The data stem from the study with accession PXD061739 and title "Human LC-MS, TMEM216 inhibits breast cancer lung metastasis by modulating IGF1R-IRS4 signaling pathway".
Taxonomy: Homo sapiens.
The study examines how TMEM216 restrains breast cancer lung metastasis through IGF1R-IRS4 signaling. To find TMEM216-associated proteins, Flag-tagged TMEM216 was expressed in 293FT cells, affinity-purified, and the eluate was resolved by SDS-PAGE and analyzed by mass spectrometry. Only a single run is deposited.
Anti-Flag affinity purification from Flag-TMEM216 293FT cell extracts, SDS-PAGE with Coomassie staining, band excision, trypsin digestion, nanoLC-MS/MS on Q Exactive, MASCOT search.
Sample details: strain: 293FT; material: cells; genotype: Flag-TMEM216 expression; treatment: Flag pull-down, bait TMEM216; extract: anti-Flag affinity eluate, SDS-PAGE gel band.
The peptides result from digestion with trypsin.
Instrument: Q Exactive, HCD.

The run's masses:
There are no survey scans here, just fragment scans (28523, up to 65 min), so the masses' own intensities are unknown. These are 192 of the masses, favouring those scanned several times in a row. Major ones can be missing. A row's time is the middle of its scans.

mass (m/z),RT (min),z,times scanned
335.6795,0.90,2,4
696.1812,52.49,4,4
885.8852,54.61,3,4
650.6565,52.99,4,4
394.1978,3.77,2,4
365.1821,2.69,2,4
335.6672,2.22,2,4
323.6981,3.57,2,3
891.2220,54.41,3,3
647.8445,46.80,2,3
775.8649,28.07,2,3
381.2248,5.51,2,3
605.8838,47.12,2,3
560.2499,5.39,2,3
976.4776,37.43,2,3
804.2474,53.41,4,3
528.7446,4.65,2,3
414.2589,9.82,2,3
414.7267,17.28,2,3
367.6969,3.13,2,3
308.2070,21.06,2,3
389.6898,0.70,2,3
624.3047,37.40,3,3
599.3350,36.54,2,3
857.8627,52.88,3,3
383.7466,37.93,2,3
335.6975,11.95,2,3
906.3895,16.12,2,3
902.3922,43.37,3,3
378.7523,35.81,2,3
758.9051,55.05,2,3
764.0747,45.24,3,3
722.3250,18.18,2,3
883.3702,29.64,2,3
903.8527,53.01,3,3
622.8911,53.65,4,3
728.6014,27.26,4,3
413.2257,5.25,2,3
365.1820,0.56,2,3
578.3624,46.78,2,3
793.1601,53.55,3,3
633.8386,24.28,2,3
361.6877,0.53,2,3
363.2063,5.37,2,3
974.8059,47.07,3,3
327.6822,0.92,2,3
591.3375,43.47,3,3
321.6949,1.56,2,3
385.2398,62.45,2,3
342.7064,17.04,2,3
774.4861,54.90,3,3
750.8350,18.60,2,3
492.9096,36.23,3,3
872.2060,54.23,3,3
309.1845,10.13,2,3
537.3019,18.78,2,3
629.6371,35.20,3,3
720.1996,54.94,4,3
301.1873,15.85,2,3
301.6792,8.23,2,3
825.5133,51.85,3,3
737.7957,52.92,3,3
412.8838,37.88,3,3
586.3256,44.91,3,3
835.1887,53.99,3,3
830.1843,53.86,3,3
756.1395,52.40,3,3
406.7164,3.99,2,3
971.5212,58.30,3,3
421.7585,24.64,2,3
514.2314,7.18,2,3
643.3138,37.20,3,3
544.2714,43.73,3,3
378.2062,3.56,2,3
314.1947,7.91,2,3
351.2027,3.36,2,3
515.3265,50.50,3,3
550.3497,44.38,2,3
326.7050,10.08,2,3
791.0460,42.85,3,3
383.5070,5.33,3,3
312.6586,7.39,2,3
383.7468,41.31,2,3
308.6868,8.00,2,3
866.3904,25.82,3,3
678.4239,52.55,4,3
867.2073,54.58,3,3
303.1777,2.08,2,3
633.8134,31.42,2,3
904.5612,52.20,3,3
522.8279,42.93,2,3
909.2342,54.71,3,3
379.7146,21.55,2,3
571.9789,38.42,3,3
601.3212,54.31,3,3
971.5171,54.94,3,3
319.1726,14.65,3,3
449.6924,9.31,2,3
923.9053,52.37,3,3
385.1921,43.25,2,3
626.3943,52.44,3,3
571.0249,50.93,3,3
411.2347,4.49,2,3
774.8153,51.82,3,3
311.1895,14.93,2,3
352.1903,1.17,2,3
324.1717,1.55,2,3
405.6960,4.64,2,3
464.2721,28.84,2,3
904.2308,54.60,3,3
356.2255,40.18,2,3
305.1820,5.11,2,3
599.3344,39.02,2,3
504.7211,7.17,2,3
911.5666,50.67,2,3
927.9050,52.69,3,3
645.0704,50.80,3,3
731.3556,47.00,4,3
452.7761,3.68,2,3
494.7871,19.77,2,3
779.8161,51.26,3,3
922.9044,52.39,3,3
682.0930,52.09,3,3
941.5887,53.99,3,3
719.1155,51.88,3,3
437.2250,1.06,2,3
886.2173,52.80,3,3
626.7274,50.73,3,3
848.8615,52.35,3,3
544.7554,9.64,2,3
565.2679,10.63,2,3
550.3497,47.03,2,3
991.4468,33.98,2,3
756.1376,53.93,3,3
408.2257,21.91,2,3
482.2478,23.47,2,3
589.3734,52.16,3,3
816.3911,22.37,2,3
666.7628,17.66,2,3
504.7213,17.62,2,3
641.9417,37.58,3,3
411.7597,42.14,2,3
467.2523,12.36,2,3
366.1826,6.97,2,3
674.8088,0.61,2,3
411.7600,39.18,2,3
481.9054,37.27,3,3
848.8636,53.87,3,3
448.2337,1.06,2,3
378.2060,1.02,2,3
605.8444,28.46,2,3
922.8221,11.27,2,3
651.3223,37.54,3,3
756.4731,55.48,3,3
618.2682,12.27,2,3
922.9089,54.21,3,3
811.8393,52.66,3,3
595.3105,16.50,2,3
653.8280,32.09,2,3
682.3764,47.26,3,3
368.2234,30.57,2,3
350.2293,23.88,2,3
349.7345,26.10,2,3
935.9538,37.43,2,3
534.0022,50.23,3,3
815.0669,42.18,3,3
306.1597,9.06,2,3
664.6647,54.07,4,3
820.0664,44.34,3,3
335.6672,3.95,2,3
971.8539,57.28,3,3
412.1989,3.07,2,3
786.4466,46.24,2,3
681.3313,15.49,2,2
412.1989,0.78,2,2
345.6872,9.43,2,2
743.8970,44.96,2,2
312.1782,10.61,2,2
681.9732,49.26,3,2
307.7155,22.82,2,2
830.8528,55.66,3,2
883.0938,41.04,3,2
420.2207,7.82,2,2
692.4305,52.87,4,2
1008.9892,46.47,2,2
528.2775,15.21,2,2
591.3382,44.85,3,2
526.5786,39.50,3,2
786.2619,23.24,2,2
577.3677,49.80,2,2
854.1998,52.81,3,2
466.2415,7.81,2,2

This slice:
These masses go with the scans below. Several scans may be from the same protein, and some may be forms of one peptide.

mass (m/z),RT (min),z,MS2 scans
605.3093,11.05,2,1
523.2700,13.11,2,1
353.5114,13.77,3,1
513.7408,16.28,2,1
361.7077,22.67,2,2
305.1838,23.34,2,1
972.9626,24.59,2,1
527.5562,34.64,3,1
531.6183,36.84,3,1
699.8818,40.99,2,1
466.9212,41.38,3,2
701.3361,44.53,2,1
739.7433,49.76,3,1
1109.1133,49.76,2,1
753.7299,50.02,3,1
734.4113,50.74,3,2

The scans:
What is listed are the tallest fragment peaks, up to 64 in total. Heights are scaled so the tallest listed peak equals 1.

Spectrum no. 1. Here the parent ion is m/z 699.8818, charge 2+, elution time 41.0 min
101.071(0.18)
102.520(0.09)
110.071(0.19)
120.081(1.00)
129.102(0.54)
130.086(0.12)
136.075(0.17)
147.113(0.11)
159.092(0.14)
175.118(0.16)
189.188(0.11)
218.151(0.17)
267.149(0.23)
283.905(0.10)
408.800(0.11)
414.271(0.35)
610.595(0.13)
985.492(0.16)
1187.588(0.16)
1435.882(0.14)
Top candidate: KQGWDWALPVAK, 0.90
Interpreted peaks:
- y1, 147.113
- y2, 218.151
- y4, 414.271
- b8, 985.492
- y1-H2O, 129.102
- y1-NH3, 130.086
- immonium Q, 101.071
- immonium W, 159.092

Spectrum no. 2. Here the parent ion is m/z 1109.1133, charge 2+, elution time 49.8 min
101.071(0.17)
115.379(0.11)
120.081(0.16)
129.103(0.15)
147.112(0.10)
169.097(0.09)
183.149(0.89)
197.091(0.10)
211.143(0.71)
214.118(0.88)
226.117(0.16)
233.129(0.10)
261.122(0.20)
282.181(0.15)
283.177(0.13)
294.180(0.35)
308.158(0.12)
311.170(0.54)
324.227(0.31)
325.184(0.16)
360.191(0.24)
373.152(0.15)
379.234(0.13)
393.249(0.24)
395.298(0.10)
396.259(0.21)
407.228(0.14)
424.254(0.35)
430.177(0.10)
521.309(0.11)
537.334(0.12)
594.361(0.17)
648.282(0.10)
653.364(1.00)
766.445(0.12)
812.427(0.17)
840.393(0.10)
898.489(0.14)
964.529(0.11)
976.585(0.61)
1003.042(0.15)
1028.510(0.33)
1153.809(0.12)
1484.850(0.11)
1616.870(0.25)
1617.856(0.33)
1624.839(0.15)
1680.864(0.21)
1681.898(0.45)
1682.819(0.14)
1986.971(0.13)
Top candidate: VNPILGPQM[+15.9949]FQPILPYVFK, 0.99
Interpreted peaks:
- y1, 147.112
- y2, 294.180
- y3, 393.249
- y5, 653.364
- y6, 766.445
- y8, 976.585
- y13^2, 812.427
- y14, 1680.864
- b2, 214.118
- b3, 311.170
- b4, 424.254
- b5, 537.334
- b6, 594.361
- y1-H2O, 129.103
- y14-CH4SO, 1616.870
- b2-NH3, 197.091
- b4-NH3, 407.228
- a3, 283.177
- a4, 396.259
- int PI-CO, 183.149
- int PI, 211.143
- int PQ, 226.117
- int PY-CO, 233.129
- int PY, 261.122
- int PIL, 324.227
- int NPI, 325.184
- int PYV, 360.191
- int PQM[+15.9949], 373.152
- int GPQM[+15.9949], 430.177
- int PQM[+15.9949]FQ, 648.282
- immonium Q, 101.071
- immonium F, 120.081

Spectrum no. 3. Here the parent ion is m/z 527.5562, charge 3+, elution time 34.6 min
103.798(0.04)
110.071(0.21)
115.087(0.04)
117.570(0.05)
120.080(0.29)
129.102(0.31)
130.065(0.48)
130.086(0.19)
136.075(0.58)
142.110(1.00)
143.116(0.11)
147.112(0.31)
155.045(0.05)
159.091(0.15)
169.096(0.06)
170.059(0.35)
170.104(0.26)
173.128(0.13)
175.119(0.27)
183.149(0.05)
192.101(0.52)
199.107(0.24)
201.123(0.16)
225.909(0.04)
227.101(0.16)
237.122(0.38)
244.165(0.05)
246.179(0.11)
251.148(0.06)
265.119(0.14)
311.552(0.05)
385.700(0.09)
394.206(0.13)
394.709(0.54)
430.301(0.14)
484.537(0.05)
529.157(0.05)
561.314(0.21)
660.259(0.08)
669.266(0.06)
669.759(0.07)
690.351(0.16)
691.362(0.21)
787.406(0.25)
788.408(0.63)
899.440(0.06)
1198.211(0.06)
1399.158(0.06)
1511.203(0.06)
Top candidate: no confident match

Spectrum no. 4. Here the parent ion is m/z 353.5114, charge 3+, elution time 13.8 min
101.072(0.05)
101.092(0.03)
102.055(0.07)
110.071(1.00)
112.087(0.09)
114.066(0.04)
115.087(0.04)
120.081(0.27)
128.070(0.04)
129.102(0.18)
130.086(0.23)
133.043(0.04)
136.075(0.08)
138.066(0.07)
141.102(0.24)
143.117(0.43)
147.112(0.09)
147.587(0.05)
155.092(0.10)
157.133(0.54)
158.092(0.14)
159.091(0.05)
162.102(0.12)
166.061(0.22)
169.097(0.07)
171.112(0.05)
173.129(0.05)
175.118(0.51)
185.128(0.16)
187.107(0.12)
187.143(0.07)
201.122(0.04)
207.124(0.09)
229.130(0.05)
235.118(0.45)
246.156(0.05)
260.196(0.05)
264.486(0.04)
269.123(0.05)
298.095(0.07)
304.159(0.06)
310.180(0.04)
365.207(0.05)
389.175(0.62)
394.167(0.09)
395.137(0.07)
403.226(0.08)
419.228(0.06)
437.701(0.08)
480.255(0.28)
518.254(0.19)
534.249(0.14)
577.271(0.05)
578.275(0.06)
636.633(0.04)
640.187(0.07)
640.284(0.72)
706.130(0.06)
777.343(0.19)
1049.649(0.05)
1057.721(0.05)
Top candidate: LAPHC[+57.0215]SFAR, 0.99
Interpreted peaks:
- y1, 175.118
- y2, 246.156
- y4, 480.255
- y5, 640.284
- y6, 777.343
- y6^2, 389.175
- y7^2, 437.701
- b2, 185.128
- y1-NH3, 158.092
- y2-NH3, 229.130
- a2, 157.133
- int AP-CO, 141.102
- int AP, 169.097
- int PH-CO, 207.124
- int PH, 235.118
- int HC[+57.0215], 298.095
- int C[+57.0215]SF, 395.137
- immonium H, 110.071
- immonium R-NH3, 112.087
- immonium F, 120.081
- immonium C(cam), 133.043

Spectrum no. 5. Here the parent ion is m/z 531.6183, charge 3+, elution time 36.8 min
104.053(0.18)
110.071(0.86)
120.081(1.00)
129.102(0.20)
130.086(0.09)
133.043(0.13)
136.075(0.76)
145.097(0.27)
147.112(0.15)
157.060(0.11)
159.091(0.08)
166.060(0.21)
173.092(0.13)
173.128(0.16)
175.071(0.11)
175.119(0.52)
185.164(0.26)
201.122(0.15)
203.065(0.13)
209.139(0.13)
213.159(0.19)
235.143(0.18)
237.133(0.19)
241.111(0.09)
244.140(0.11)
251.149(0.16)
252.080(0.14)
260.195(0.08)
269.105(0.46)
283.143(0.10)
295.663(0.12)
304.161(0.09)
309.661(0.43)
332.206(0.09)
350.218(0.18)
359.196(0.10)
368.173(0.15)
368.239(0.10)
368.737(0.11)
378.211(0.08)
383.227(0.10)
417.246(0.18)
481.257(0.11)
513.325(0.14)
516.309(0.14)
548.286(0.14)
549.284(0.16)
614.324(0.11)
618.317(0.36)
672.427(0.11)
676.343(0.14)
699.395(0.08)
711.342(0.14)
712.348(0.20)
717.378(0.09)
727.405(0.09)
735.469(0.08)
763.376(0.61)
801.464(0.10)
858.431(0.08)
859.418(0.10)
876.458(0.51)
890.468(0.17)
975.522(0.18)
Top candidate: MHVLHVLSC[+57.0215]VIER, 0.99
Interpreted peaks:
- y1, 175.119
- y2, 304.161
- y3, 417.246
- y4, 516.309
- y5, 676.343
- y6, 763.376
- y7, 876.458
- y8, 975.522
- b2, 269.105
- b3, 368.173
- b4, 481.257
- b5, 618.317
- b5^2, 309.661
- b6, 717.378
- b6^2, 359.196
- y9-NH3^2, 548.286
- a2, 241.111
- int LS-CO, 173.128
- int VL-CO, 185.164
- int LS, 201.122
- int HV-CO, 209.139
- int VL, 213.159
- int HV, 237.133
- int LH, 251.149
- int HVL, 350.218
- immonium M, 104.053
- immonium H, 110.071
- immonium C(cam), 133.043

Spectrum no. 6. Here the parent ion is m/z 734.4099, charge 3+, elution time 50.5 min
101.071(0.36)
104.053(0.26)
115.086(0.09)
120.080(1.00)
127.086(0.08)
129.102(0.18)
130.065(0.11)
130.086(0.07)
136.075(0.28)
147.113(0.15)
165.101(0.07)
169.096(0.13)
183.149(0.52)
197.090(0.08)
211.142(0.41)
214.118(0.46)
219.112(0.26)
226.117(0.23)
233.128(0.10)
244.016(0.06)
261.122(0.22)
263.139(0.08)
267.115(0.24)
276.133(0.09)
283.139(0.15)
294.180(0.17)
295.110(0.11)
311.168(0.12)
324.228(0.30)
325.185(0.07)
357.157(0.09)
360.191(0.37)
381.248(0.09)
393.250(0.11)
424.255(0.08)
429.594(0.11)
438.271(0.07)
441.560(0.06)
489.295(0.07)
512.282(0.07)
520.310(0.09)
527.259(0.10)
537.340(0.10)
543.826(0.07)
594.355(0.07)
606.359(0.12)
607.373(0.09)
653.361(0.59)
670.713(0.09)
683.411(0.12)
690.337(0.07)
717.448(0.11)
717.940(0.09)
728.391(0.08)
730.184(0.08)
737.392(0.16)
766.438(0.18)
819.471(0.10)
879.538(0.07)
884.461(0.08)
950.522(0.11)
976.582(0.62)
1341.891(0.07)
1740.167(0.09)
Relative to scan 2, the neutral mass is about 16.00 Da lighter. Shared peaks include scan 2's b5, b6, y1, y2, y3, y5, y6 and y8.
Top candidate: VNPILGPQMFQPILPYVFK, 0.99
Interpreted peaks:
- y1, 147.113
- y2, 294.180
- y3, 393.250
- y5, 653.361
- y6, 766.438
- y7, 879.538
- y8, 976.582
- b2, 214.118
- b3, 311.168
- b4, 424.255
- b5, 537.340
- b6, 594.355
- b8, 819.471
- b9, 950.522
- y1-H2O, 129.102
- y1-NH3, 130.086
- b2-NH3, 197.090
- b5-NH3, 520.310
- int PI-CO, 183.149
- int PI, 211.142
- int PQ, 226.117
- int PY-CO, 233.128
- int PY, 261.122
- int YV, 263.139
- int FQ, 276.133
- int GPQ, 283.139
- int PIL, 324.228
- int NPI, 325.185
- int PQM, 357.157
- int PYV, 360.191
- int PILG, 381.248
- int NPIL, 438.271
- int PILGPQ, 606.359
- int PILPYV, 683.411
- immonium Q, 101.071
- immonium M, 104.053
- immonium F, 120.080
- immonium Y, 136.075

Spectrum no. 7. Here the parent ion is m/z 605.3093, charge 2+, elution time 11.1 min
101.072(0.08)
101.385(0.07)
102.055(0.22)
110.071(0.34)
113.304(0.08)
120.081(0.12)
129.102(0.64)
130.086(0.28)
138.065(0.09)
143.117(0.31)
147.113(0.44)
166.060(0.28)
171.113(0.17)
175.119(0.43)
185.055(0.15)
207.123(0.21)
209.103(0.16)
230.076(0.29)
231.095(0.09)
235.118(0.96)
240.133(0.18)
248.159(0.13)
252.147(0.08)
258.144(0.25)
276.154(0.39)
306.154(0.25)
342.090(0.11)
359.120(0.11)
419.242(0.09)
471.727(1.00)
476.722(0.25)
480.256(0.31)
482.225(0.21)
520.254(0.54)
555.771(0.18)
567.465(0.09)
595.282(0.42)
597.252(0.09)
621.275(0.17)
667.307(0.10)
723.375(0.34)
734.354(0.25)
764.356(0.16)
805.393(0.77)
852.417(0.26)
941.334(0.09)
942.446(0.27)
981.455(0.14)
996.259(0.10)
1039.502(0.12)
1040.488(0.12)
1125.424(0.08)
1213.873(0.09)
Top candidate: VAPHALSEEEK, 0.99
Interpreted peaks:
- y1, 147.113
- y2, 276.154
- y5, 621.275
- y6, 734.354
- y7, 805.393
- y8, 942.446
- y8^2, 471.727
- y9, 1039.502
- y9^2, 520.254
- y10^2, 555.771
- b2, 171.113
- y1-H2O, 129.102
- y1-NH3, 130.086
- y2-H2O, 258.144
- a2, 143.117
- int PH-CO, 207.123
- int HA, 209.103
- int PH, 235.118
- int APH, 306.154
- int PHAL, 419.242
- immonium E, 102.055
- immonium H, 110.071
Probably mixed in: DNEEKDSAFR, 2+, precursor 605.77. Ions: y1 175.119, b2 230.076, b3 359.120, y4 480.256, y5 595.282, y6 723.375, y7 852.417, y8 981.455

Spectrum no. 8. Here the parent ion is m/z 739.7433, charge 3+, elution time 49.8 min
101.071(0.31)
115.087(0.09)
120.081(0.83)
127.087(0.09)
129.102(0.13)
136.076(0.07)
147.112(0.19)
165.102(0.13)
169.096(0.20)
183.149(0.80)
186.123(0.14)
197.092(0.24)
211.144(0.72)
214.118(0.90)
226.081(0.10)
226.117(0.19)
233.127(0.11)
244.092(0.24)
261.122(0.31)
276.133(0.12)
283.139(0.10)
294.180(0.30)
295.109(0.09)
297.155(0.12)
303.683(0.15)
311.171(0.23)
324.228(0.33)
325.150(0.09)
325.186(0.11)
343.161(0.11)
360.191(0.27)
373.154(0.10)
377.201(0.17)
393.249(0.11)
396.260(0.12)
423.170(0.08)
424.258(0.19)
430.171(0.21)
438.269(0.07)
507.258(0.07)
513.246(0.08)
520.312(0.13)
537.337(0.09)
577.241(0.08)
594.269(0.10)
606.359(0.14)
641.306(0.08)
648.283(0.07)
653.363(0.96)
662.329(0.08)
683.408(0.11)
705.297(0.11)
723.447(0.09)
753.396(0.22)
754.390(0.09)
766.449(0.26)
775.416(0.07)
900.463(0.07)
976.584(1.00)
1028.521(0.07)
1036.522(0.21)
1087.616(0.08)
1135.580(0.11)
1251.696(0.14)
Same neutral mass as scan 2, at another charge and at about the same time. Shared peaks include that scan's b4, b5, y1, y2, y3, y5, y6 and y8.
Top candidate: VNPILGPQM[+15.9949]FQPILPYVFK, 0.99
Interpreted peaks:
- y1, 147.112
- y2, 294.180
- y3, 393.249
- y5, 653.363
- y6, 766.449
- y8, 976.584
- b2, 214.118
- b3, 311.171
- b4, 424.258
- b5, 537.337
- y1-H2O, 129.102
- y9-NH3, 1087.616
- b2-NH3, 197.092
- b5-NH3, 520.312
- a2, 186.123
- a4, 396.260
- int PI-CO, 183.149
- int PI, 211.144
- int PQ, 226.117
- int PY-CO, 233.127
- int PY, 261.122
- int FQ, 276.133
- int GPQ, 283.139
- int M[+15.9949]F, 295.109
- int PIL, 324.228
- int NPI, 325.186
- int PYV, 360.191
- int PQM[+15.9949], 373.154
- int QM[+15.9949]F, 423.170
- int GPQM[+15.9949], 430.171
- int NPIL, 438.269
- int PYVF, 507.258
- int PILGPQ, 606.359
- int PQM[+15.9949]FQ, 648.283
- int PILPYV, 683.408
- immonium Q, 101.071
- immonium F, 120.081
- immonium Y, 136.076

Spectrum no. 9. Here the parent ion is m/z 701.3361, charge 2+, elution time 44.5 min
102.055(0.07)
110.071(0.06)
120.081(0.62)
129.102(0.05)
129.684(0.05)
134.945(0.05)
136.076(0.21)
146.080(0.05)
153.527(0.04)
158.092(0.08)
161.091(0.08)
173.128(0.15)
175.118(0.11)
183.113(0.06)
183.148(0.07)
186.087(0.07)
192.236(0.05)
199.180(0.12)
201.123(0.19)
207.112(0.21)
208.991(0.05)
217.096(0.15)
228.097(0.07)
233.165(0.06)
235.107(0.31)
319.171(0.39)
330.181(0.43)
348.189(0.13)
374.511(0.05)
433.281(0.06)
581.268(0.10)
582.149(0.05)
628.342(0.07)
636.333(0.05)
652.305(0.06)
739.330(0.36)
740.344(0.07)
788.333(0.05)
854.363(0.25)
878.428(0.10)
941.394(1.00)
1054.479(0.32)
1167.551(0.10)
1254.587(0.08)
Top candidate: FSLLSDSAFDSGR, 0.99
Interpreted peaks:
- y1, 175.118
- y3, 319.171
- y5, 581.268
- y6, 652.305
- y7, 739.330
- y8, 854.363
- y9, 941.394
- y10, 1054.479
- y11, 1167.551
- y12, 1254.587
- b2, 235.107
- b3, 348.189
- y1-NH3, 158.092
- b2-H2O, 217.096
- b3-H2O, 330.181
- a2, 207.112
- int SL-CO, 173.128
- int SL-H2O, 183.113
- int SL, 201.123
- immonium F, 120.081

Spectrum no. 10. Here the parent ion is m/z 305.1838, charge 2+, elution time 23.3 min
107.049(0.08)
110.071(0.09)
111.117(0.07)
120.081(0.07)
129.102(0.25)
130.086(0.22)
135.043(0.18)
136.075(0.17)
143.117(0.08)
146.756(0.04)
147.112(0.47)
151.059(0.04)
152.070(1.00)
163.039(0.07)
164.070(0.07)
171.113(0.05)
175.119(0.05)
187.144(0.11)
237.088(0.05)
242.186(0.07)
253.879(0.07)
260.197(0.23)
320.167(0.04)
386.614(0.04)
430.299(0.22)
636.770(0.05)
Top candidate: no confident match

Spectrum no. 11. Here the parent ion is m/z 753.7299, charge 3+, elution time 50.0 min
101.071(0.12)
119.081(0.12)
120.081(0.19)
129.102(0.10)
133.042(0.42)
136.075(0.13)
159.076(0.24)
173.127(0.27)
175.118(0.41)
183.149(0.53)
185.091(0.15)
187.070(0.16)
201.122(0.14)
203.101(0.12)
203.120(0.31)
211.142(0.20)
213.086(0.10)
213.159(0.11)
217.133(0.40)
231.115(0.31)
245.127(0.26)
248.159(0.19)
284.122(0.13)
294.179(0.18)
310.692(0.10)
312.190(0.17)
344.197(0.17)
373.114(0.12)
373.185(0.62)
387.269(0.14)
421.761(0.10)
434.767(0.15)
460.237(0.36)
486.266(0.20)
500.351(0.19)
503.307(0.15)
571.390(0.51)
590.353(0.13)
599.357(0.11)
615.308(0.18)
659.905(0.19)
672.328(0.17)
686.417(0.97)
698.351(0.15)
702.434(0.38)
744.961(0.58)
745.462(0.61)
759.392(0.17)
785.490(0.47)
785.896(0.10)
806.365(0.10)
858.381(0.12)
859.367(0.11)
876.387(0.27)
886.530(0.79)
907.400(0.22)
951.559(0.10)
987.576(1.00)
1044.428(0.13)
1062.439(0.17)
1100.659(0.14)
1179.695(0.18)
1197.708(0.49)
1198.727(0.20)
Top candidate: DAPFQLETC[+57.0215]PLTTVDALVLR, 0.99
Interpreted peaks:
- y1, 175.118
- y3, 387.269
- y4, 500.351
- y5, 571.390
- y6, 686.417
- y7, 785.490
- y8, 886.530
- y9, 987.576
- y10, 1100.659
- y11, 1197.708
- y11^2, 599.357
- b2, 187.070
- b3, 284.122
- b6, 672.328
- b9, 1062.439
- y8-H2O^2, 434.767
- y11-H2O, 1179.695
- y11-H2O^2, 590.353
- y14-NH3^2, 785.896
- b9-H2O, 1044.428
- a2, 159.076
- int TV-CO, 173.127
- int PL-CO, 183.149
- int TT-H2O, 185.091
- int TV, 201.122
- int TT, 203.101
- int PL, 211.142
- int LV, 213.159
- int PF-CO, 217.133
- int PF, 245.127
- int PLT-H2O, 294.179
- int PLT, 312.190
- int PFQ, 373.185
- int PFQL, 486.266
- int PFQLE, 615.308
- immonium Q, 101.071
- immonium F, 120.081
- immonium C(cam), 133.042

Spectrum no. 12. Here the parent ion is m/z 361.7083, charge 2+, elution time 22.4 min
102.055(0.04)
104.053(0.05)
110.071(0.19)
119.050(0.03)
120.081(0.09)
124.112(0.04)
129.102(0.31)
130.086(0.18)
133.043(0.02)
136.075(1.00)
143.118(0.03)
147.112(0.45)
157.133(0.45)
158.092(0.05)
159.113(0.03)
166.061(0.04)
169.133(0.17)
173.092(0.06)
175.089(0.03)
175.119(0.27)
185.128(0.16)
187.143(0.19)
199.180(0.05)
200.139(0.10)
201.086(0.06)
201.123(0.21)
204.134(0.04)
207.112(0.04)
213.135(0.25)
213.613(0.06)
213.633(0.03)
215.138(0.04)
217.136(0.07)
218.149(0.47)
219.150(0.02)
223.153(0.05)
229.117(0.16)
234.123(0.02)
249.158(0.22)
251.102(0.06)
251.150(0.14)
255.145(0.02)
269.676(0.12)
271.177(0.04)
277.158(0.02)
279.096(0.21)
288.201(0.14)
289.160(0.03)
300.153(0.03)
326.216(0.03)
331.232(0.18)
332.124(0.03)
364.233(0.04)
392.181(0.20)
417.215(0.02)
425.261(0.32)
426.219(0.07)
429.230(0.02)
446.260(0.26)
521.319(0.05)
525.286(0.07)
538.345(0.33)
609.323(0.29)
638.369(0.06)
Top candidate: no confident match

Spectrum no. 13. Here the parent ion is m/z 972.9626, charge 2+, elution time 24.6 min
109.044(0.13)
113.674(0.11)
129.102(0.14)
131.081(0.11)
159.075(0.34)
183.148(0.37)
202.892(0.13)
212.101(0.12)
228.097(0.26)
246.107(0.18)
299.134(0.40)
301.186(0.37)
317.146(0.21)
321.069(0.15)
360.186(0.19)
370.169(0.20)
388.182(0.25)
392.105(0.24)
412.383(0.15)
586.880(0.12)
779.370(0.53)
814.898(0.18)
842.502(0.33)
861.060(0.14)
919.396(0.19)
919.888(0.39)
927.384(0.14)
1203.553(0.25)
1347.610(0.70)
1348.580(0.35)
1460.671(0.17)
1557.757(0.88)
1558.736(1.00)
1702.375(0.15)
Top candidate: SASAAPIGSGEDEVQQTAAR, 0.90
Interpreted peaks:
- y11, 1203.553
- y13, 1347.610
- y14, 1460.671
- y15, 1557.757
- y15^2, 779.370
- y16^2, 814.898
- b2, 159.075
- b3, 246.107
- b4, 317.146
- b5, 388.182
- b3-H2O, 228.097
- b4-H2O, 299.134
- b5-H2O, 370.169
- a2, 131.081
- a5, 360.186

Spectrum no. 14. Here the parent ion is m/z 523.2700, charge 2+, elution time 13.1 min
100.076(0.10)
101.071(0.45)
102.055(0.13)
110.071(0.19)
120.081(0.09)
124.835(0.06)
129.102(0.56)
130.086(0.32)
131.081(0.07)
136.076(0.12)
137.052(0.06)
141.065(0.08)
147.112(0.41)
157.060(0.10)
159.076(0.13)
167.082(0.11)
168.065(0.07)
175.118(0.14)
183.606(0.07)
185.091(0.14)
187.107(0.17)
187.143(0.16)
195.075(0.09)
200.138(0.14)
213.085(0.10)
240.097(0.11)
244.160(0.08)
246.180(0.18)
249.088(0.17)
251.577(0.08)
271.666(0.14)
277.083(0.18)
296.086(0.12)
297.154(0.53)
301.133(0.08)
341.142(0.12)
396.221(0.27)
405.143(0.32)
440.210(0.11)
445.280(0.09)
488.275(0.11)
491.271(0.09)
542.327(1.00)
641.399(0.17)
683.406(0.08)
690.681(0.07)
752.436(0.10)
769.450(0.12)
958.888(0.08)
Top candidate: M[+15.9949]EQVPAQVK, 0.99
Interpreted peaks:
- y1, 147.112
- y2, 246.180
- y4, 445.280
- y5, 542.327
- y5^2, 271.666
- y6, 641.399
- y7, 769.450
- b2, 277.083
- b3, 405.143
- y1-H2O, 129.102
- y1-NH3, 130.086
- y7-NH3, 752.436
- b2-CH4SO, 213.085
- b3-CH4SO, 341.142
- b4-CH4SO, 440.210
- a2, 249.088
- prec-CH4SO^2, 491.271
- int PAQ, 297.154
- int QVPA, 396.221
- immonium Q, 101.071
- immonium E, 102.055

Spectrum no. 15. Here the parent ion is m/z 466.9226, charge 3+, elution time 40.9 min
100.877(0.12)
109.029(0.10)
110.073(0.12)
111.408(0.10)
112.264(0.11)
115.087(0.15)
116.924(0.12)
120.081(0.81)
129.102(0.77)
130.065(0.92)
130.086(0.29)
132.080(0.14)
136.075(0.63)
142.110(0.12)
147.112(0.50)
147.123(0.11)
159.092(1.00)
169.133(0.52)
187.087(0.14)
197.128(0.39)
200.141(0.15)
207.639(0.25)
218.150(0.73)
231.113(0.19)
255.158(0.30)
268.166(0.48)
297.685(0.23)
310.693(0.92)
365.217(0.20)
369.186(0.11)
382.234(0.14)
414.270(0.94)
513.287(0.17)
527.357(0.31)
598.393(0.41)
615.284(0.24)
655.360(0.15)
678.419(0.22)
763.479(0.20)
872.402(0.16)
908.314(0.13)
Same neutral mass as scan 1, in a different charge state and at about the same time. Recurring here: scan 1's y1, y2 and y4.
Top candidate: KQGWDWALPVAK, 0.99
Interpreted peaks:
- y1, 147.112
- y2, 218.150
- y4, 414.270
- y4^2, 207.639
- y5, 527.357
- y6, 598.393
- b5, 615.284
- b7, 872.402
- y1-H2O, 129.102
- y1-NH3, 130.086
- y2-H2O, 200.141
- b2-H2O^2, 120.081
- int PV-CO, 169.133
- int PV, 197.128
- int PVA, 268.166
- immonium W, 159.092

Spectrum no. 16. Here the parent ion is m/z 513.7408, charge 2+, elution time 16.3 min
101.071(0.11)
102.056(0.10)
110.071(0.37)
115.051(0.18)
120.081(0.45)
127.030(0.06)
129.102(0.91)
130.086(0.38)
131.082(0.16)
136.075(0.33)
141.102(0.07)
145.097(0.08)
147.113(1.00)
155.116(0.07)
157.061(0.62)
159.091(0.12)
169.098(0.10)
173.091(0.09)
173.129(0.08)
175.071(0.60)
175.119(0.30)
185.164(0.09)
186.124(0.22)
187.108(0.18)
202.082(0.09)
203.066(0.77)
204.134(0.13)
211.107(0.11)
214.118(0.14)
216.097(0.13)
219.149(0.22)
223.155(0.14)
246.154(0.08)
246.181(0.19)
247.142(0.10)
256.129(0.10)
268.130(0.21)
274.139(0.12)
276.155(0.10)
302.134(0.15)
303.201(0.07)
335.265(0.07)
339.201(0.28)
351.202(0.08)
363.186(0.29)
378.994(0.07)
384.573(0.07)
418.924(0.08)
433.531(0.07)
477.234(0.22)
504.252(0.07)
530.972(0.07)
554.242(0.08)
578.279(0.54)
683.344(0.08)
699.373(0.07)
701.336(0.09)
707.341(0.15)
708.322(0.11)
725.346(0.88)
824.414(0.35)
Top candidate: SDVFTNSEK, 0.99
Interpreted peaks:
- y1, 147.113
- y2, 276.155
- y3, 363.186
- y4, 477.234
- y5, 578.279
- y6, 725.346
- y7, 824.414
- b2, 203.066
- b3, 302.134
- y1-H2O, 129.102
- y1-NH3, 130.086
- y6-H2O, 707.341
- y6-NH3, 708.322
- a2, 175.071
- a3, 274.139
- int NS, 202.082
- int TN, 216.097
- int VF-CO, 219.149
- int VF, 247.142
- immonium E, 102.056
- immonium F, 120.081

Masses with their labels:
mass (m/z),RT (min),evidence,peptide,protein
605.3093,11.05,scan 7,VAPHALSEEEK,IPO11
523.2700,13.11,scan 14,M[+15.9949]EQVPAQVK,CDKAL1
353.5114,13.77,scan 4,LAPHC[+57.0215]SFAR,TMEM161A
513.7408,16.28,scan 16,SDVFTNSEK,EXOC5
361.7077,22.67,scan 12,unassigned,-
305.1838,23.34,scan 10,unassigned,-
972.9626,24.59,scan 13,SASAAPIGSGEDEVQQTAAR,TMEM161A
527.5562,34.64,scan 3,unassigned,-
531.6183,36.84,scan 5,MHVLHVLSC[+57.0215]VIER,IPO11
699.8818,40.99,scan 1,KQGWDWALPVAK,TMEM161A
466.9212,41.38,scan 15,KQGWDWALPVAK,TMEM161A
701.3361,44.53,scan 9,FSLLSDSAFDSGR,TMEM161A
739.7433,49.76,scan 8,VNPILGPQM[+15.9949]FQPILPYVFK,IPO11
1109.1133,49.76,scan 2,VNPILGPQM[+15.9949]FQPILPYVFK,IPO11
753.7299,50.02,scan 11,DAPFQLETC[+57.0215]PLTTVDALVLR,TMEM161A
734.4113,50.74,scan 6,VNPILGPQMFQPILPYVFK,IPO11

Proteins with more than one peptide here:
- Scans 1, 4, 9, 11, 13 and 15: 5 peptides of Transmembrane protein 161A (TMEM161A, Q9NX61). These scans cover residues 21-29, 79-98, 213-224, 303-315 and 414-433 of its 479 residues.
- Scans 2, 5, 6, 7 and 8: 3 peptides of Importin-11 (IPO11, Q9UI26). These scans cover residues 77-87, 578-590 and 758-776 of its 975 residues.